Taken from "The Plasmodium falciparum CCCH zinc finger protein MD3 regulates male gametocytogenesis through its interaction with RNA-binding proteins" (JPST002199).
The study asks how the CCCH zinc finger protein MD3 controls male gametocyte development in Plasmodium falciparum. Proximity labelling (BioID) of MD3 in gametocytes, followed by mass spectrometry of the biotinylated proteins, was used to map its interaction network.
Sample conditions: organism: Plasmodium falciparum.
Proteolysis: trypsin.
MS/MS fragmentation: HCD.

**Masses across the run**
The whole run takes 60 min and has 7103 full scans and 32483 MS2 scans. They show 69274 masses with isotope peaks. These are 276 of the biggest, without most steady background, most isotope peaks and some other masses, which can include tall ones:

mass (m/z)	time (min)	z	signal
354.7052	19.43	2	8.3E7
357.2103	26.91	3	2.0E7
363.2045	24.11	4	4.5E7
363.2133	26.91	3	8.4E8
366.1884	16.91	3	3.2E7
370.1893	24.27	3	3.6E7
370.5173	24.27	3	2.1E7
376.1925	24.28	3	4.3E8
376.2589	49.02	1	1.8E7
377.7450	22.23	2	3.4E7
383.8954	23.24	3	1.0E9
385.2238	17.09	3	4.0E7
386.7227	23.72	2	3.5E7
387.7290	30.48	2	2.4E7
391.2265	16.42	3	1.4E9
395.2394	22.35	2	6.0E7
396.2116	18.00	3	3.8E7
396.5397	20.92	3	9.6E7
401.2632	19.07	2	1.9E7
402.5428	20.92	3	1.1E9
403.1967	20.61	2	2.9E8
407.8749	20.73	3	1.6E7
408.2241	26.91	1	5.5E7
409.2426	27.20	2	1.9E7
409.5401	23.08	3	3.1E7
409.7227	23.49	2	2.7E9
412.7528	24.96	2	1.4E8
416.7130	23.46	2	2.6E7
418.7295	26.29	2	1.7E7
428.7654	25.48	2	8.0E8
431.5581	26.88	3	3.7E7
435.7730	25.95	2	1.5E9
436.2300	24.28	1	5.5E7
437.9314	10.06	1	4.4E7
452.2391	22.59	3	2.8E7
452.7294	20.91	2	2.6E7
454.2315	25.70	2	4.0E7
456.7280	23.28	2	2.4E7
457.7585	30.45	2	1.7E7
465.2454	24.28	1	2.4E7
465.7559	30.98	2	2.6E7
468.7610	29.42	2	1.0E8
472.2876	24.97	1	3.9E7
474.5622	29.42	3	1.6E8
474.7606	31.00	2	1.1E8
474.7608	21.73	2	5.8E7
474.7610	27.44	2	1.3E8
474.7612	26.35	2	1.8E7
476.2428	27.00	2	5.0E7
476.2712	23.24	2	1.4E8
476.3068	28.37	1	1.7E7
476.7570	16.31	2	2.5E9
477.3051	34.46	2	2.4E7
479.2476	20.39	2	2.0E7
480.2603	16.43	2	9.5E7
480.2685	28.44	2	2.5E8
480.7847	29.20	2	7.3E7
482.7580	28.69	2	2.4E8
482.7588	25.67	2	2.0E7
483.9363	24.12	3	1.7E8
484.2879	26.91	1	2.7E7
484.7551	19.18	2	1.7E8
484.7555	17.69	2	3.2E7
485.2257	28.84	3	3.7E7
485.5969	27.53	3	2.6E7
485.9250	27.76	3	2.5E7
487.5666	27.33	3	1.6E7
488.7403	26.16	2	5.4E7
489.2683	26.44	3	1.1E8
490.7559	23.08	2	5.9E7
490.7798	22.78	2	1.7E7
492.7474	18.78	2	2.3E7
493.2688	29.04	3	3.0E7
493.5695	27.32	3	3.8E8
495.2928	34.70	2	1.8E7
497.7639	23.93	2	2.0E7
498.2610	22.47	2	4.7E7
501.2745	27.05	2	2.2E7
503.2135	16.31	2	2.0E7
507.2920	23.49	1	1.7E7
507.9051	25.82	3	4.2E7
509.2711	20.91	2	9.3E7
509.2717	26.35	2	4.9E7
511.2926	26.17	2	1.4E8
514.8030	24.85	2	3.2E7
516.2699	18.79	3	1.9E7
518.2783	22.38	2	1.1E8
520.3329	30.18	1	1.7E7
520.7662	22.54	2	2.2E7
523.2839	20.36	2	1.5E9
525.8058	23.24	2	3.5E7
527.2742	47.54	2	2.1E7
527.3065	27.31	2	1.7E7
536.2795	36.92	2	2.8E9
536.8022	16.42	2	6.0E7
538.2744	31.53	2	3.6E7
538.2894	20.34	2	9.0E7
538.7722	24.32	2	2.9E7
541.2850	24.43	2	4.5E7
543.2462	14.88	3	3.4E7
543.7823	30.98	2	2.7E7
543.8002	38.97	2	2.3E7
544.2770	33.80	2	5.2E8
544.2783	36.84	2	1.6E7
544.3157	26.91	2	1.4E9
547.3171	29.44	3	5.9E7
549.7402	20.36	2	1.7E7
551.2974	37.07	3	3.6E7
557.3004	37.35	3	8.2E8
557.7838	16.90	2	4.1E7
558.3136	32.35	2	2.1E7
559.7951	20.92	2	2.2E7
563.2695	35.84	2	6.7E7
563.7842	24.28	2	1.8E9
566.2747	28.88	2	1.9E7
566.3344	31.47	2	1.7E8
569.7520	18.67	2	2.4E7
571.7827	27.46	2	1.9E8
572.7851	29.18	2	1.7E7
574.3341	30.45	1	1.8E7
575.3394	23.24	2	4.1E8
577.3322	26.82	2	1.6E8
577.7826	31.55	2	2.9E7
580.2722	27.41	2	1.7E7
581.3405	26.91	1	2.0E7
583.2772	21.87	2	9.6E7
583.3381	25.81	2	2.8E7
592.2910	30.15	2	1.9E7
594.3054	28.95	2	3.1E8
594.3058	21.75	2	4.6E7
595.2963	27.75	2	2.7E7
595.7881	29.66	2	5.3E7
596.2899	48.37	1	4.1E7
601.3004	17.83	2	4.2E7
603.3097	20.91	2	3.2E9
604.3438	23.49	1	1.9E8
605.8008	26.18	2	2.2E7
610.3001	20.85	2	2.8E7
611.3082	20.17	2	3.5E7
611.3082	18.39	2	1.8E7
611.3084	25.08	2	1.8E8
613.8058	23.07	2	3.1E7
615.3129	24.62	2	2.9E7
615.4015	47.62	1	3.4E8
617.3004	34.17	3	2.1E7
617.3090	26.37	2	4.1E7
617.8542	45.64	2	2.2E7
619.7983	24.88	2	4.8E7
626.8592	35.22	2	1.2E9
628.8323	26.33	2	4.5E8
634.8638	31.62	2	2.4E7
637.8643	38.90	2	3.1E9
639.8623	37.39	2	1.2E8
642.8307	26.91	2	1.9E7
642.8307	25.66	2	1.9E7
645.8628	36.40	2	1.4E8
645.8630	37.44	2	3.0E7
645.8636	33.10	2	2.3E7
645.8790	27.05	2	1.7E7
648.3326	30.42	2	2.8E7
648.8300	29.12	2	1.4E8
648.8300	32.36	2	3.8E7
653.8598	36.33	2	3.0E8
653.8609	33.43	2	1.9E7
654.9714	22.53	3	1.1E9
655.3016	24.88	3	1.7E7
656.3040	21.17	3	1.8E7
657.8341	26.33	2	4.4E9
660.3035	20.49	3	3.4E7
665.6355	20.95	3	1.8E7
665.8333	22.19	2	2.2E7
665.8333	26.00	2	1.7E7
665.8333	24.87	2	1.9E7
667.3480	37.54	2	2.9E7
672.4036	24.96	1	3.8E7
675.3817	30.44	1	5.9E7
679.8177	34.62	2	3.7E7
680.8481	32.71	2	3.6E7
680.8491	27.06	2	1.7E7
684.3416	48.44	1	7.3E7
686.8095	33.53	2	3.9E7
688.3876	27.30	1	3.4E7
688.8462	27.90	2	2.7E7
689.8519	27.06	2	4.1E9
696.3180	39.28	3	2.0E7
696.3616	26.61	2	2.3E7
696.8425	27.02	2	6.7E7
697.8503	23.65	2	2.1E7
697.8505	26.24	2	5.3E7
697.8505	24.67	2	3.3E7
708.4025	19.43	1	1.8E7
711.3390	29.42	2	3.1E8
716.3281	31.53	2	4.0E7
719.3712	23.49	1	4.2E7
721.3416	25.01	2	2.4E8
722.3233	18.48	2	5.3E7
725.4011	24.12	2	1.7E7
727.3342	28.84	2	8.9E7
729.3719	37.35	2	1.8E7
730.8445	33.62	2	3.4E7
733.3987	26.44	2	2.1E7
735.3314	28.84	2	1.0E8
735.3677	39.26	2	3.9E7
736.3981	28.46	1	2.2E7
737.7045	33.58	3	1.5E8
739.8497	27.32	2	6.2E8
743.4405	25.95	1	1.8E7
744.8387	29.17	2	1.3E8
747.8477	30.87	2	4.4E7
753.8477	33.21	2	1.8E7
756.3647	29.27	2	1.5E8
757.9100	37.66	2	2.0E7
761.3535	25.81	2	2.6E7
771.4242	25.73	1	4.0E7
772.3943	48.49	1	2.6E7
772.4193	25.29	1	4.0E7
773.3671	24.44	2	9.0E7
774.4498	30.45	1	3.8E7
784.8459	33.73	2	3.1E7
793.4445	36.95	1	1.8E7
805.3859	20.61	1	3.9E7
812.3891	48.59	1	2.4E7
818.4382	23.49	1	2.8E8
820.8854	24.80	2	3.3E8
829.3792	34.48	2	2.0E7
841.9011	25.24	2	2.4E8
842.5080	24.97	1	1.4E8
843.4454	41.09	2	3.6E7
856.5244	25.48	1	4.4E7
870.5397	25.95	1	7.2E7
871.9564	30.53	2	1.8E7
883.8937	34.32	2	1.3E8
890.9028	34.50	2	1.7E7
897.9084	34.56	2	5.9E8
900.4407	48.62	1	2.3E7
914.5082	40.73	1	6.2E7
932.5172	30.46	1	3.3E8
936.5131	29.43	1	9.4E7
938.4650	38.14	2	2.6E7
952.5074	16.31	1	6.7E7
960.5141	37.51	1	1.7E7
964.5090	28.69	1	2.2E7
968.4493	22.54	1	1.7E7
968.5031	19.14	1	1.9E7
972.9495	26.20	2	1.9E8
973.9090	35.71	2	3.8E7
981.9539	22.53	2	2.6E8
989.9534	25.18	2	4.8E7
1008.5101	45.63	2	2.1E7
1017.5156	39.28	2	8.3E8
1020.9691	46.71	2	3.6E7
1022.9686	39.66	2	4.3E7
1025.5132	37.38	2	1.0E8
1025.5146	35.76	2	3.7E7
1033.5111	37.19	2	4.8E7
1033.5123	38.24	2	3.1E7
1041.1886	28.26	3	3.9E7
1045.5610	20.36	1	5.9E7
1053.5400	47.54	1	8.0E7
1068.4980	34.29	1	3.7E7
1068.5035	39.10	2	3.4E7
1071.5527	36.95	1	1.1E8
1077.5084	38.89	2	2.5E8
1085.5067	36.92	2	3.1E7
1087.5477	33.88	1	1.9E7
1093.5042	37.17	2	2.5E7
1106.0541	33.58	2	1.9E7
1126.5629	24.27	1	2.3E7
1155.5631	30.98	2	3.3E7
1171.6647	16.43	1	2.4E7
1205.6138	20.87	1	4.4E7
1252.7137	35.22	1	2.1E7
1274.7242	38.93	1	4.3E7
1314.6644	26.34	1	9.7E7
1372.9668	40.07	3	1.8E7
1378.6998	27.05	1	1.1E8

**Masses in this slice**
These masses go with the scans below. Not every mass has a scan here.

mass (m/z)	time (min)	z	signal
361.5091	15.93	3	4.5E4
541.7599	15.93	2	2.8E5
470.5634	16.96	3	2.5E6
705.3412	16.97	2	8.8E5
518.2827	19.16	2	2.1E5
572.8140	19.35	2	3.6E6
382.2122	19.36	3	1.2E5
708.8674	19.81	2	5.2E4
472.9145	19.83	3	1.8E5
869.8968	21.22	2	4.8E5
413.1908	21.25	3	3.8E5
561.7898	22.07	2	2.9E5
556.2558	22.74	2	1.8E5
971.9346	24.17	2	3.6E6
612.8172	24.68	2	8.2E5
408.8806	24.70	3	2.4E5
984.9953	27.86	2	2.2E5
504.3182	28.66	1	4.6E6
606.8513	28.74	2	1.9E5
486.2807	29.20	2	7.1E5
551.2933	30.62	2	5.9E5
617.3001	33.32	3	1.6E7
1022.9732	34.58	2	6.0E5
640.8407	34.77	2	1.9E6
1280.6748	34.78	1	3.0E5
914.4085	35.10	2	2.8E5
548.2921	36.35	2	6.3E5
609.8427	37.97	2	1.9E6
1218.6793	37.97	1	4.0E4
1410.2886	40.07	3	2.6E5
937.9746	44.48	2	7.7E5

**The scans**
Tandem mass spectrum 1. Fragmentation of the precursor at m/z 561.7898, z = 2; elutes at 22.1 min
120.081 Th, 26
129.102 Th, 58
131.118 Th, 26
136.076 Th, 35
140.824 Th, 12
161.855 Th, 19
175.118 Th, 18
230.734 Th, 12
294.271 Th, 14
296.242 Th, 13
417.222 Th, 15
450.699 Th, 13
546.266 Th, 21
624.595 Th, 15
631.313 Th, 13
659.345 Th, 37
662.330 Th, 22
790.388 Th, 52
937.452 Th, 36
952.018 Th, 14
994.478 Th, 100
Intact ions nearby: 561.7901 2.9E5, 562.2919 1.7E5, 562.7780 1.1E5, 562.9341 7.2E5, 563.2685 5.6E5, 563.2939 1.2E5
Marked peaks: {"immonium F": 120.08, "y1": 175.12, "y3": 417.22, "y4": 546.27, "y5": 659.35, "y6": 790.39, "y7": 937.45, "y8": 994.48}
Possible identities:
1. KGFMLEQNR - 0.99

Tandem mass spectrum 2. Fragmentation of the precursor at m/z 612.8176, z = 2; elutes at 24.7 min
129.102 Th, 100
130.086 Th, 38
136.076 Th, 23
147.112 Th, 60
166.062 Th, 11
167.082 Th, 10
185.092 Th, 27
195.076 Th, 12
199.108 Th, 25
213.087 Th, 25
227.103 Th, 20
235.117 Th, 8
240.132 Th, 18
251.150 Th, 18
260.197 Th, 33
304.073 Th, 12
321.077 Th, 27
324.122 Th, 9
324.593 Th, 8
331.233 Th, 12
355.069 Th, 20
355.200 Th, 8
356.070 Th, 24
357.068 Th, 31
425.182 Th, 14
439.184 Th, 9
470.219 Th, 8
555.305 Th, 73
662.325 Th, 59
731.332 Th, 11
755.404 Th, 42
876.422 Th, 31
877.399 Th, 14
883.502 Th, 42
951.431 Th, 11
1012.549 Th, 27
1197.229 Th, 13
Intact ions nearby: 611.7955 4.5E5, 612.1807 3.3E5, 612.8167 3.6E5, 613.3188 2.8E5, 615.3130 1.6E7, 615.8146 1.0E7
Marked peaks: {"y1-18": 129.10, "y1-17": 130.09, "immonium Y": 136.08, "y1": 147.11, "a2": 185.09, "b2-18": 195.08, "int. PE-28": 199.11, "b2": 213.09, "int. PE": 227.10, "y2": 260.20, "b3-18": 324.12, "y3": 331.23, "int. FNY": 425.18, "b7-17^2+": 439.18, "b4": 470.22, "y9^2+": 555.31, "b6": 731.33, "y6": 755.40, "y7": 883.50, "y8": 1012.55}
Possible identities:
1. DPEKFNYALK - 0.99

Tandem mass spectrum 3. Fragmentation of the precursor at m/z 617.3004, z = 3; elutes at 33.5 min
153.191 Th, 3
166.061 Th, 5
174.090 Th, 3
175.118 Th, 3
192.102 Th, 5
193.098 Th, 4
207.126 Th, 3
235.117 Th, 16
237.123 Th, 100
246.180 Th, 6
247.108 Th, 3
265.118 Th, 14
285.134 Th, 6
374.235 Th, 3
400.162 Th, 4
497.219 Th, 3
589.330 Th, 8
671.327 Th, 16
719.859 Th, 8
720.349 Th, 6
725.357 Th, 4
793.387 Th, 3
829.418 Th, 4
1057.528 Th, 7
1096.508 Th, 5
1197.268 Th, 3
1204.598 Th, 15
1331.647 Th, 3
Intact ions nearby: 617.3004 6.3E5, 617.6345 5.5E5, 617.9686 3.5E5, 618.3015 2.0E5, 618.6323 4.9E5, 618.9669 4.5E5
Marked peaks: none made
Possible identities: no peptide assigned

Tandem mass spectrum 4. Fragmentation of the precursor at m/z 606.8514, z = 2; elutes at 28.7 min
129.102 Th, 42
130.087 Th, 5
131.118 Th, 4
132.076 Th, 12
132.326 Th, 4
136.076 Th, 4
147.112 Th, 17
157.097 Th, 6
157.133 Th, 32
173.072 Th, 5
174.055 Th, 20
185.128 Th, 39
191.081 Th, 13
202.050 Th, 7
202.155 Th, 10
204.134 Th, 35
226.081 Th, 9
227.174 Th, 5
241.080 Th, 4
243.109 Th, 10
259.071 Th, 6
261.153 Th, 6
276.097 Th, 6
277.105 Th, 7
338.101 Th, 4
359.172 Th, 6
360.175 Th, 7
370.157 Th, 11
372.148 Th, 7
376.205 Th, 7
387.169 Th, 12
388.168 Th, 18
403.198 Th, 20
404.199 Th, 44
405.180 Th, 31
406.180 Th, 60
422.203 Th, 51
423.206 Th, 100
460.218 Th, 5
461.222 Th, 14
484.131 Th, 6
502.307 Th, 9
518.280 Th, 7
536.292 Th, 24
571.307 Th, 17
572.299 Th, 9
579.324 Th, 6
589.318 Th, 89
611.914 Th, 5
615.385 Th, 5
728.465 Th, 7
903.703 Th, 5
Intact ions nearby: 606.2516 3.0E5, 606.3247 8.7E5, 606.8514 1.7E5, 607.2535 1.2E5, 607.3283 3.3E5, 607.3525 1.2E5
Marked peaks: {"y1-18": 129.10, "y1-17": 130.09, "y1": 147.11, "b2-17": 226.08, "b2": 243.11, "y2": 261.15, "b3": 372.15, "y4": 502.31, "y5": 615.39, "y6": 728.47}
Possible identities:
1. NQEIILIQNK - 0.90

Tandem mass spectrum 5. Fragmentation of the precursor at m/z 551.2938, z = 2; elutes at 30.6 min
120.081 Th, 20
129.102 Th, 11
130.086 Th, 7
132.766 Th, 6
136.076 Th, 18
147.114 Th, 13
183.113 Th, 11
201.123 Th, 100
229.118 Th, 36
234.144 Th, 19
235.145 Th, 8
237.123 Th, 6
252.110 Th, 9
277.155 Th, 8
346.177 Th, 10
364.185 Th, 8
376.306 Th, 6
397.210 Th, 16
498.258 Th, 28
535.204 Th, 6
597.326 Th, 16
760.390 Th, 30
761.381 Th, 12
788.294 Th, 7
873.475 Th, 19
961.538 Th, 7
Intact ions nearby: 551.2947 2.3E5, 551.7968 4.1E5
Marked peaks: {"y1-18": 129.10, "y1-17": 130.09, "immonium Y": 136.08, "y1": 147.11, "a2": 201.12, "b2": 229.12, "y2": 234.14, "int. IY": 277.16, "y3": 397.21, "y4": 498.26, "y5": 597.33, "y6": 760.39, "y7": 873.48}
Possible identities:
1. DLIYVTYSK - 0.99

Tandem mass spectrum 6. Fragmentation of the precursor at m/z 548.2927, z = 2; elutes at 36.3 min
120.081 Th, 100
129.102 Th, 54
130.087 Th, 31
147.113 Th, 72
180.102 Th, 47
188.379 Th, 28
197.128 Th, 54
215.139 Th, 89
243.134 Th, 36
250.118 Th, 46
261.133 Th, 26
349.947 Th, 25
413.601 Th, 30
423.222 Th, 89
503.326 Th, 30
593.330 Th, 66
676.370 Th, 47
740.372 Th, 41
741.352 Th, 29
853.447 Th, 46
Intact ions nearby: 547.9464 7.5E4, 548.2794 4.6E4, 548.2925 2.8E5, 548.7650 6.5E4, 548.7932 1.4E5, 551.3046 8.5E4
Marked peaks: {"immonium F": 120.08, "y1-18": 129.10, "y1-17": 130.09, "y1": 147.11, "a2": 215.14, "b2": 243.13, "y3": 423.22, "y5": 593.33, "y6-64": 676.37, "y6": 740.37, "y7": 853.45}
Possible identities:
1. ELLM[+15.9949]GIFEK - 0.90

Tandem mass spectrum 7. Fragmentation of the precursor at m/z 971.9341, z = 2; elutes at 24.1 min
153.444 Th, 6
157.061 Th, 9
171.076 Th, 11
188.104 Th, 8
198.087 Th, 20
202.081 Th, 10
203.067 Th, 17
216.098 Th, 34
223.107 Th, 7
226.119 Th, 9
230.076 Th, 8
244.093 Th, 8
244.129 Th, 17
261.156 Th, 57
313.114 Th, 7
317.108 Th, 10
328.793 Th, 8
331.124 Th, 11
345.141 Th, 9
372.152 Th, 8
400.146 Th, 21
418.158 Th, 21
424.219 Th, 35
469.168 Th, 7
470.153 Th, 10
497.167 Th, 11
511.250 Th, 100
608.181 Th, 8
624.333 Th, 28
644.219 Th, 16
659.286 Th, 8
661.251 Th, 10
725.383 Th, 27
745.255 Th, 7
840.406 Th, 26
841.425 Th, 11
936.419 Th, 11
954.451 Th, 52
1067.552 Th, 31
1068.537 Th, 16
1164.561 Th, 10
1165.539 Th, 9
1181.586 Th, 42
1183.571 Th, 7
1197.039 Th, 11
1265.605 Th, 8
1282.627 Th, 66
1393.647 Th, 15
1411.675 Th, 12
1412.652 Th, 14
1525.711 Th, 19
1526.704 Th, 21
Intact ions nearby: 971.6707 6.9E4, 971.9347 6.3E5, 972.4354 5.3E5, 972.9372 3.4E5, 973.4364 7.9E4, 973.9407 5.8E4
Marked peaks: {"int. NT-28": 188.10, "int. NT-18": 198.09, "int. DN-28": 202.08, "b2": 203.07, "int. NT": 216.10, "int. DN": 230.08, "int. NE": 244.09, "y2-17": 244.13, "y2": 261.16, "int. DNT-18": 313.11, "b3": 317.11, "int. DNT": 331.12, "int. TNE": 345.14, "b4-18": 400.15, "b4": 418.16, "y3": 424.22, "y4": 511.25, "y5": 624.33, "b6-17": 644.22, "b6": 661.25, "y6": 725.38, "b7-17": 745.26, "y7": 840.41, "y8": 954.45, "y9": 1067.55, "y10-17": 1164.56, "y10": 1181.59, "y11-17": 1265.61, "y11": 1282.63, "y12-18": 1393.65, "y12": 1411.68, "y13": 1525.71, "y13 M+1": 1526.70}
Possible identities:
1. SDNTNETNLNDTLSYNK - 0.99

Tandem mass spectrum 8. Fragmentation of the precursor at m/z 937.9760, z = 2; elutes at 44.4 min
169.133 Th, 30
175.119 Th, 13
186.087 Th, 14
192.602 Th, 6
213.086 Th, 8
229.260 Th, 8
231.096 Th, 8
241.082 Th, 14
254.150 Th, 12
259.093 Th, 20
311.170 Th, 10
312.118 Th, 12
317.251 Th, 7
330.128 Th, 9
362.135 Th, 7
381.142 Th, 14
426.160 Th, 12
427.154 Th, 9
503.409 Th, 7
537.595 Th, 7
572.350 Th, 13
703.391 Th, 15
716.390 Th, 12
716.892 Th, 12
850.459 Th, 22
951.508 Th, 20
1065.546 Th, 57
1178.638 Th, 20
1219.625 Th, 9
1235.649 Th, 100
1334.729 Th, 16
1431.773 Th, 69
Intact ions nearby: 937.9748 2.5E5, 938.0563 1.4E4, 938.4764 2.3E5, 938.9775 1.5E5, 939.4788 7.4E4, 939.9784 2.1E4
Marked peaks: {"y1": 175.12, "int. AN": 186.09, "a2": 231.10, "b2-18": 241.08, "int. PVG": 254.15, "b2": 259.09, "int. NPV": 311.17, "b3-18": 312.12, "b3": 330.13, "b4-18": 426.16, "y5": 572.35, "y6": 703.39, "y13^2+": 716.39, "y13^2+ M+1": 716.89, "y7": 850.46, "y8": 951.51, "y9": 1065.55, "y10": 1178.64, "y11": 1235.65, "y12": 1334.73, "y13": 1431.77}
Possible identities:
1. EEANPVGLNTFMGNILR - 0.99

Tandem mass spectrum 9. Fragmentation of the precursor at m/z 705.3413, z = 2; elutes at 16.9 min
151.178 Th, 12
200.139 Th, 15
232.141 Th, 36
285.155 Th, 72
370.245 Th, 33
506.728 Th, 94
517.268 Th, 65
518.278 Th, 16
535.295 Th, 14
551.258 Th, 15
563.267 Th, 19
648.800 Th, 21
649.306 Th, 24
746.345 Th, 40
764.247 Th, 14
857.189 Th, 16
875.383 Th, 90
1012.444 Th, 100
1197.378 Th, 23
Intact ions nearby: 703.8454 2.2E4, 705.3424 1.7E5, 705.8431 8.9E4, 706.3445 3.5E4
Marked peaks: {"y2": 232.14, "b3": 285.16, "y9^2+": 506.73, "y5": 517.27, "b5-17": 518.28, "b5": 535.30, "y10^2+": 563.27, "y12^2+": 648.80, "y12^2+ M+1": 649.31, "y7": 746.35, "y8": 875.38, "y9": 1012.44}
Possible identities:
1. IGNIHENDGVEGR - 0.99

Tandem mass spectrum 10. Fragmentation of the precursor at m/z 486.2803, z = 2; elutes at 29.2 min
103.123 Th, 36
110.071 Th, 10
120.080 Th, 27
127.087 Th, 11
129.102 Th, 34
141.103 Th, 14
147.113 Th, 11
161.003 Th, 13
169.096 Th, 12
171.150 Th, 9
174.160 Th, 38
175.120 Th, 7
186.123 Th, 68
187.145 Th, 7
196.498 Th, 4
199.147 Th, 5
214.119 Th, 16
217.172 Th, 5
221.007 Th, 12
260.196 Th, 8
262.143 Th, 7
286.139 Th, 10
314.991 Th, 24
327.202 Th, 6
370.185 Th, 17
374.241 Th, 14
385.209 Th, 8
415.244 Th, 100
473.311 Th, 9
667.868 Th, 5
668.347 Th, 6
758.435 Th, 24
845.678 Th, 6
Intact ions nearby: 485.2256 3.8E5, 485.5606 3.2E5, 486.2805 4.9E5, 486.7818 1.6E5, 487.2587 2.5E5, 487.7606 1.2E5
Marked peaks: {"y1-18": 129.10, "y1": 147.11, "a2": 186.12, "b2": 214.12, "y2": 260.20, "int. GDI": 286.14, "int. IVN": 327.20, "y3": 374.24, "int. VGDI": 385.21, "y4": 473.31, "y7": 758.44}
Possible identities:
1. NVGDIVNLK - 0.99

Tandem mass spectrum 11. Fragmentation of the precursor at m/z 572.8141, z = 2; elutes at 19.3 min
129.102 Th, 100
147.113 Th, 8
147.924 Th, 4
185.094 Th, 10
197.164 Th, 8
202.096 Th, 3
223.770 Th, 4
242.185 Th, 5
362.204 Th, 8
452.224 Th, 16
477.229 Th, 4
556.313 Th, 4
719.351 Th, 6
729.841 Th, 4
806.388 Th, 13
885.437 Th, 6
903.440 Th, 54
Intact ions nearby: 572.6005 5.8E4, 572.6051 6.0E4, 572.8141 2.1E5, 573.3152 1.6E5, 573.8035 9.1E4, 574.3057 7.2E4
Marked peaks: {"y1-18": 129.10, "y1": 147.11, "b2": 242.19, "y3": 362.20, "y8^2+": 452.22, "y4": 477.23, "y6": 719.35, "y7": 806.39, "y8-18": 885.44, "y8": 903.44}
Possible identities:
1. KIPSIEDSQK - 0.99

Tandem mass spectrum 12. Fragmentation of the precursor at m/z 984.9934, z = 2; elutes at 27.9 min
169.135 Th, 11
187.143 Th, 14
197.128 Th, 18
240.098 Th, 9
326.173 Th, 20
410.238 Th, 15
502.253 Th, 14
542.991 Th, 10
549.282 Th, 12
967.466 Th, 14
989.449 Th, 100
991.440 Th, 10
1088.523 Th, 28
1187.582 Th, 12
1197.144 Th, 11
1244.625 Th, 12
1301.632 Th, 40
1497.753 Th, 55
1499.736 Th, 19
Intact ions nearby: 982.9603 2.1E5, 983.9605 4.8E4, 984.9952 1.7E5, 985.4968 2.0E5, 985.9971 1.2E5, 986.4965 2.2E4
Marked peaks: {"a2": 187.14, "b2-18": 197.13, "b3-18": 326.17, "int. VVPN": 410.24, "y4": 549.28, "y8": 989.45, "y9": 1088.52, "y10": 1187.58, "y11": 1244.63, "y12": 1301.63, "y14": 1497.75}
Possible identities:
1. LTEQPVGGVVPNNDC[+57.0215]ITR - 0.90

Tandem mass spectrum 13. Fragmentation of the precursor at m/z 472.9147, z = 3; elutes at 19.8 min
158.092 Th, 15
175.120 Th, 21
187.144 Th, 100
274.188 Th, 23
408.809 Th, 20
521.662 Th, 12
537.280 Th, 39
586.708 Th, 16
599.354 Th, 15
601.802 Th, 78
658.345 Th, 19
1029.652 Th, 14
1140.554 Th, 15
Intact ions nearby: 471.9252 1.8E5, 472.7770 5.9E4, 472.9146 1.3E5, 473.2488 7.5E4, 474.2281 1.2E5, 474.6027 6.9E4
Marked peaks: {"y1-17": 158.09, "y1": 175.12, "a2": 187.14, "y2": 274.19, "y9^2+": 537.28, "y5": 599.35, "y10^2+": 601.80, "y11^2+": 658.35}
Possible identities:
1. TLEGC[+57.0215]TRPVEVR - 0.99

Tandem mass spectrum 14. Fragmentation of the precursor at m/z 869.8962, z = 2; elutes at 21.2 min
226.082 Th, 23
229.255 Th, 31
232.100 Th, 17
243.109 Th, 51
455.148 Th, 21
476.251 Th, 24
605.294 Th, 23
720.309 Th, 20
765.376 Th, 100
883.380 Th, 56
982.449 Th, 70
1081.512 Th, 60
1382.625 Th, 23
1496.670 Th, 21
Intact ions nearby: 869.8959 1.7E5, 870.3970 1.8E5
Marked peaks: {"b2-17": 226.08, "b2": 243.11, "b4-17": 455.15, "y4": 476.25, "y5": 605.29, "y6": 720.31, "y7": 883.38, "y8": 982.45, "y9": 1081.51, "y12": 1382.63, "y13": 1496.67}
Possible identities:
1. NQNDSVVVYDENTNK - 0.99

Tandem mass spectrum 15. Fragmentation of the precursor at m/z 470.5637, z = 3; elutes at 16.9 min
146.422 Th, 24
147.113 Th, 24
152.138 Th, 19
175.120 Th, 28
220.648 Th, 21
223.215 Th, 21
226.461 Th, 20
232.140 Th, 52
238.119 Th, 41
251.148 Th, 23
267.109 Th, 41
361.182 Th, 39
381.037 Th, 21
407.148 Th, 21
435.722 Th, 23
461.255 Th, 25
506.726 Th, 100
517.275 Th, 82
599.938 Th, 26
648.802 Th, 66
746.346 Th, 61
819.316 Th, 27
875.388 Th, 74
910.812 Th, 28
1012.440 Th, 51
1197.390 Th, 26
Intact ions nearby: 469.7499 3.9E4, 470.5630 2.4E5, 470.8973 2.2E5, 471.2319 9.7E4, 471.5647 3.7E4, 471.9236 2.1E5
Same neutral mass as scan 9, at another charge and at about the same time. The peaks in common include that scan's y2, y5, y7, y8, y9, y9^2+ and y12^2+.
Marked peaks: {"y1": 175.12, "y2": 232.14, "int. HE": 267.11, "y3": 361.18, "y9^2+": 506.73, "y5": 517.28, "y12^2+": 648.80, "y7": 746.35, "y8": 875.39, "y9": 1012.44}
Possible identities:
1. IGNIHENDGVEGR - 0.99

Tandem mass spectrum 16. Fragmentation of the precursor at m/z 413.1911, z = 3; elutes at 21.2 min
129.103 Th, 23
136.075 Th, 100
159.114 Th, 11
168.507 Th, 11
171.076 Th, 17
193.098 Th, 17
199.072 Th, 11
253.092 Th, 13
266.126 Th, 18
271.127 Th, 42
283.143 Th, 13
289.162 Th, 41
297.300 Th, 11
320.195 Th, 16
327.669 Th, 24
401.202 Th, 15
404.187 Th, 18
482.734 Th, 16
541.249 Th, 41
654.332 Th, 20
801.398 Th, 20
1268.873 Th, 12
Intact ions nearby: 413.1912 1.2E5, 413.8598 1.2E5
Marked peaks: {"immonium Y": 136.08, "b2-18": 199.07, "int. HD": 253.09, "y4^2+": 271.13, "y2": 289.16, "y5^2+": 327.67, "y6^2+": 401.20, "y3": 404.19, "y7^2+": 482.73, "y4": 541.25, "y5": 654.33, "y6": 801.40}
Possible identities:
1. ESGYFLHDNR - 0.99

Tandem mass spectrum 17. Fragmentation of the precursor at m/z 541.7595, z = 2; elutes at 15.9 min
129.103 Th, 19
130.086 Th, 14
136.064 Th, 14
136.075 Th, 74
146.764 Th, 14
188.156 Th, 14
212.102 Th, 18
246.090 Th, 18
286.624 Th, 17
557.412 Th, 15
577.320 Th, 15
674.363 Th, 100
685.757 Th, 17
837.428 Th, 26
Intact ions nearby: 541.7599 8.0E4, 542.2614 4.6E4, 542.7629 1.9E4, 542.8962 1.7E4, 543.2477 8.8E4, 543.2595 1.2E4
Marked peaks: {"y1-18": 129.10, "y1-17": 130.09, "immonium Y": 136.08, "int. PN": 212.10, "b3": 246.09, "y5": 577.32, "y6": 674.36, "y7": 837.43}
Possible identities:
1. GGMYPNKGMK - 0.90

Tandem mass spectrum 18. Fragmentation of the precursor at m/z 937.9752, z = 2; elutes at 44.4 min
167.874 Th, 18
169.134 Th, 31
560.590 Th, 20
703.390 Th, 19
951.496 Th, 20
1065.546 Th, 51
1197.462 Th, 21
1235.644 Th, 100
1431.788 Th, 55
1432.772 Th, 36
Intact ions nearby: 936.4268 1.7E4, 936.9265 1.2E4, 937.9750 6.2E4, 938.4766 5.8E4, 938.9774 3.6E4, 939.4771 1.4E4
The same precursor as scan 8 and at about the same time. Recurring here: scan 8's y6, y8, y9, y11 and y13.
Marked peaks: {"y6": 703.39, "y8": 951.50, "y9": 1065.55, "y11": 1235.64, "y13": 1431.79}
Possible identities:
1. EEANPVGLNTFMGNILR - 0.90

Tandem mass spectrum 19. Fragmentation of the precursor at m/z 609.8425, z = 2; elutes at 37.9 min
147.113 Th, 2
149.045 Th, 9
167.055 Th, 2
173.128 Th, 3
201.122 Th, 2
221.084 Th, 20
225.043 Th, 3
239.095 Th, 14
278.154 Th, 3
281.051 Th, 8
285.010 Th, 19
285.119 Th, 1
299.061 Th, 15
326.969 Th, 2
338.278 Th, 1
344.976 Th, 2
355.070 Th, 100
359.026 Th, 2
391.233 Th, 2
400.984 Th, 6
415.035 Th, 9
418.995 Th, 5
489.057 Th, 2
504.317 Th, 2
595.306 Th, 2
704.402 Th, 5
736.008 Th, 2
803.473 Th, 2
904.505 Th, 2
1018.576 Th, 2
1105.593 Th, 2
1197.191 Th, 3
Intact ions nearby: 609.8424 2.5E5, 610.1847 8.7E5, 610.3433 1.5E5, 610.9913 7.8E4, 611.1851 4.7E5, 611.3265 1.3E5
Marked peaks: {"y1": 147.11, "a2": 173.13, "b2": 201.12, "y2": 278.15, "y3": 391.23, "y4": 504.32, "y6": 704.40, "y7": 803.47, "y8": 904.51, "y9": 1018.58, "y10": 1105.59}
Possible identities:
1. ISNTVAELLMK - 0.90

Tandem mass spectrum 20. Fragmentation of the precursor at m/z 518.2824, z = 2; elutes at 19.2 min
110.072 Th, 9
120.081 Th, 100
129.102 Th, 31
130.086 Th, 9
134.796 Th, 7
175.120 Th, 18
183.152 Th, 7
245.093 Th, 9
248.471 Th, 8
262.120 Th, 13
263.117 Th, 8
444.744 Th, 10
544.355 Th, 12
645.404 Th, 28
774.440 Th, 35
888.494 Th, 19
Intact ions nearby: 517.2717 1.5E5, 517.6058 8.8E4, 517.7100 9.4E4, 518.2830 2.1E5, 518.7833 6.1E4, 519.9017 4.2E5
Marked peaks: {"immonium F": 120.08, "y1": 175.12, "b2-17": 245.09, "b2": 262.12, "y7^2+": 444.74, "y4": 544.36, "y5": 645.40, "y6": 774.44, "y7": 888.49}
Possible identities:
1. FNETQLKR - 0.99

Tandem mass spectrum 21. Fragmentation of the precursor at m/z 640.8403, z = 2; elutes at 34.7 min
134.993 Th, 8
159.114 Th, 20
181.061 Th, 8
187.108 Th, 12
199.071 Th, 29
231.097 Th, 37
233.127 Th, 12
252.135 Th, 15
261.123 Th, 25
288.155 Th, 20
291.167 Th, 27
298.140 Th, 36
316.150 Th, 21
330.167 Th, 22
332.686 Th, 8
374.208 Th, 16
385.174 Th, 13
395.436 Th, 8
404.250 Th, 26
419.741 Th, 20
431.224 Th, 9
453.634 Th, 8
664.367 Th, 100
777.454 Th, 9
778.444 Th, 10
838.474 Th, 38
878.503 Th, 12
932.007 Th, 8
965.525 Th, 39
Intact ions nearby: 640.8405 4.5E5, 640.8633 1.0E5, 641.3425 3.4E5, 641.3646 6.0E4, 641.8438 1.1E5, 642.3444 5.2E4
Marked peaks: {"int. SV-28": 159.11, "int. SV": 187.11, "b2-18": 199.07, "int. PY-28": 233.13, "int. PY": 261.12, "a3": 288.16, "y3": 291.17, "b3-18": 298.14, "b3": 316.15, "y6^2+": 332.69, "int. LPY": 374.21, "b4-18": 385.17, "y4": 404.25, "y6": 664.37, "y7": 777.45, "y8": 878.50, "y9": 965.53}
Possible identities:
1. [+42.0106]-SSVSTLPYIGSK - 0.99

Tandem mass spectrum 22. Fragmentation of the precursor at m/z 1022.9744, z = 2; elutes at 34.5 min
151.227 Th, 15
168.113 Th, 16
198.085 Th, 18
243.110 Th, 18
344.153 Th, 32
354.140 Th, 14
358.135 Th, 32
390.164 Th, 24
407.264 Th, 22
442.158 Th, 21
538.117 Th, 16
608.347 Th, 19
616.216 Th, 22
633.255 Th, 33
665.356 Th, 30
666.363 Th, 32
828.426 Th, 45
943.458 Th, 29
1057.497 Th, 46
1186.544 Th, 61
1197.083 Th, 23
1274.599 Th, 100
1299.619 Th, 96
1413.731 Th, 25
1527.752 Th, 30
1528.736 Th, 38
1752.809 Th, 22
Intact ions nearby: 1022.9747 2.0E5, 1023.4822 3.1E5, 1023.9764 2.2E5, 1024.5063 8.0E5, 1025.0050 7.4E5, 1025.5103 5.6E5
Marked peaks: {"int. NQ": 243.11, "int. NQD": 358.14, "b4": 390.16, "y3": 407.26, "y5": 608.35, "b6-17": 616.22, "b6": 633.26, "y6": 665.36, "y7": 828.43, "y8": 943.46, "y9": 1057.50, "y10": 1186.54, "y11": 1299.62, "y13": 1527.75, "y15-17": 1752.81}
Possible identities:
1. SSTNQDILENDYGNSFLK - 0.99

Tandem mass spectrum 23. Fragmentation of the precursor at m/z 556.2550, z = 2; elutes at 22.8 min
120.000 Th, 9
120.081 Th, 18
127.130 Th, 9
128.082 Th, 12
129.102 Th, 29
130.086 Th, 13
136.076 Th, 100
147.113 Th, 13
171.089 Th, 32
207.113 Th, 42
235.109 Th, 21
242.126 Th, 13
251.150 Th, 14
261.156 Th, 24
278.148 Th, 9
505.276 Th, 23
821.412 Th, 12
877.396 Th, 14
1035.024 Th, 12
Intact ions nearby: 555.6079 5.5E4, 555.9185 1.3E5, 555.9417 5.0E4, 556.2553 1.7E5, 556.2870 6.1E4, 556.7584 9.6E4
Marked peaks: {"immonium F": 120.08, "y1-18": 129.10, "y1-17": 130.09, "immonium Y": 136.08, "y1": 147.11, "a2": 207.11, "b2": 235.11, "y2": 261.16, "y4": 505.28, "y7": 877.40}
Possible identities:
1. YAEENPFNK - 0.80

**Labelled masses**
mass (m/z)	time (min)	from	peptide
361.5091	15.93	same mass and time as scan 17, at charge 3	GGMYPNKGMK
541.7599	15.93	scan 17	GGMYPNKGMK
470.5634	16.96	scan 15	IGNIHENDGVEGR
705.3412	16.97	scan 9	IGNIHENDGVEGR
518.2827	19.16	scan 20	FNETQLKR
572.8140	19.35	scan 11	KIPSIEDSQK
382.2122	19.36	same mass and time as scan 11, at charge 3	KIPSIEDSQK
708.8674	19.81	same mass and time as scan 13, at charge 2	TLEGC[+57.0215]TRPVEVR
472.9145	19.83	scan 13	TLEGC[+57.0215]TRPVEVR
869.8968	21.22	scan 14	NQNDSVVVYDENTNK
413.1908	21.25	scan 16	ESGYFLHDNR
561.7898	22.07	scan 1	KGFMLEQNR
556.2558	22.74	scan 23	YAEENPFNK (uncertain)
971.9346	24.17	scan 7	SDNTNETNLNDTLSYNK
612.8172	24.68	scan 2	DPEKFNYALK
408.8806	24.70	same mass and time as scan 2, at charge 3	DPEKFNYALK
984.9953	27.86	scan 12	LTEQPVGGVVPNNDC[+57.0215]ITR
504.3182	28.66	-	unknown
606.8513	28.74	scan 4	NQEIILIQNK
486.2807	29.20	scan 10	NVGDIVNLK
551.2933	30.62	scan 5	DLIYVTYSK
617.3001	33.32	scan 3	unknown
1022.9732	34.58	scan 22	SSTNQDILENDYGNSFLK
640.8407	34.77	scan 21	[+42.0106]-SSVSTLPYIGSK
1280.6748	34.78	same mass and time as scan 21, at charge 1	[+42.0106]-SSVSTLPYIGSK
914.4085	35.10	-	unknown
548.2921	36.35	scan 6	ELLM[+15.9949]GIFEK
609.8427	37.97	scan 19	ISNTVAELLMK
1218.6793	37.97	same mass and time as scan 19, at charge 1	ISNTVAELLMK
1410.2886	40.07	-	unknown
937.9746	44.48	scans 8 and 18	EEANPVGLNTFMGNILR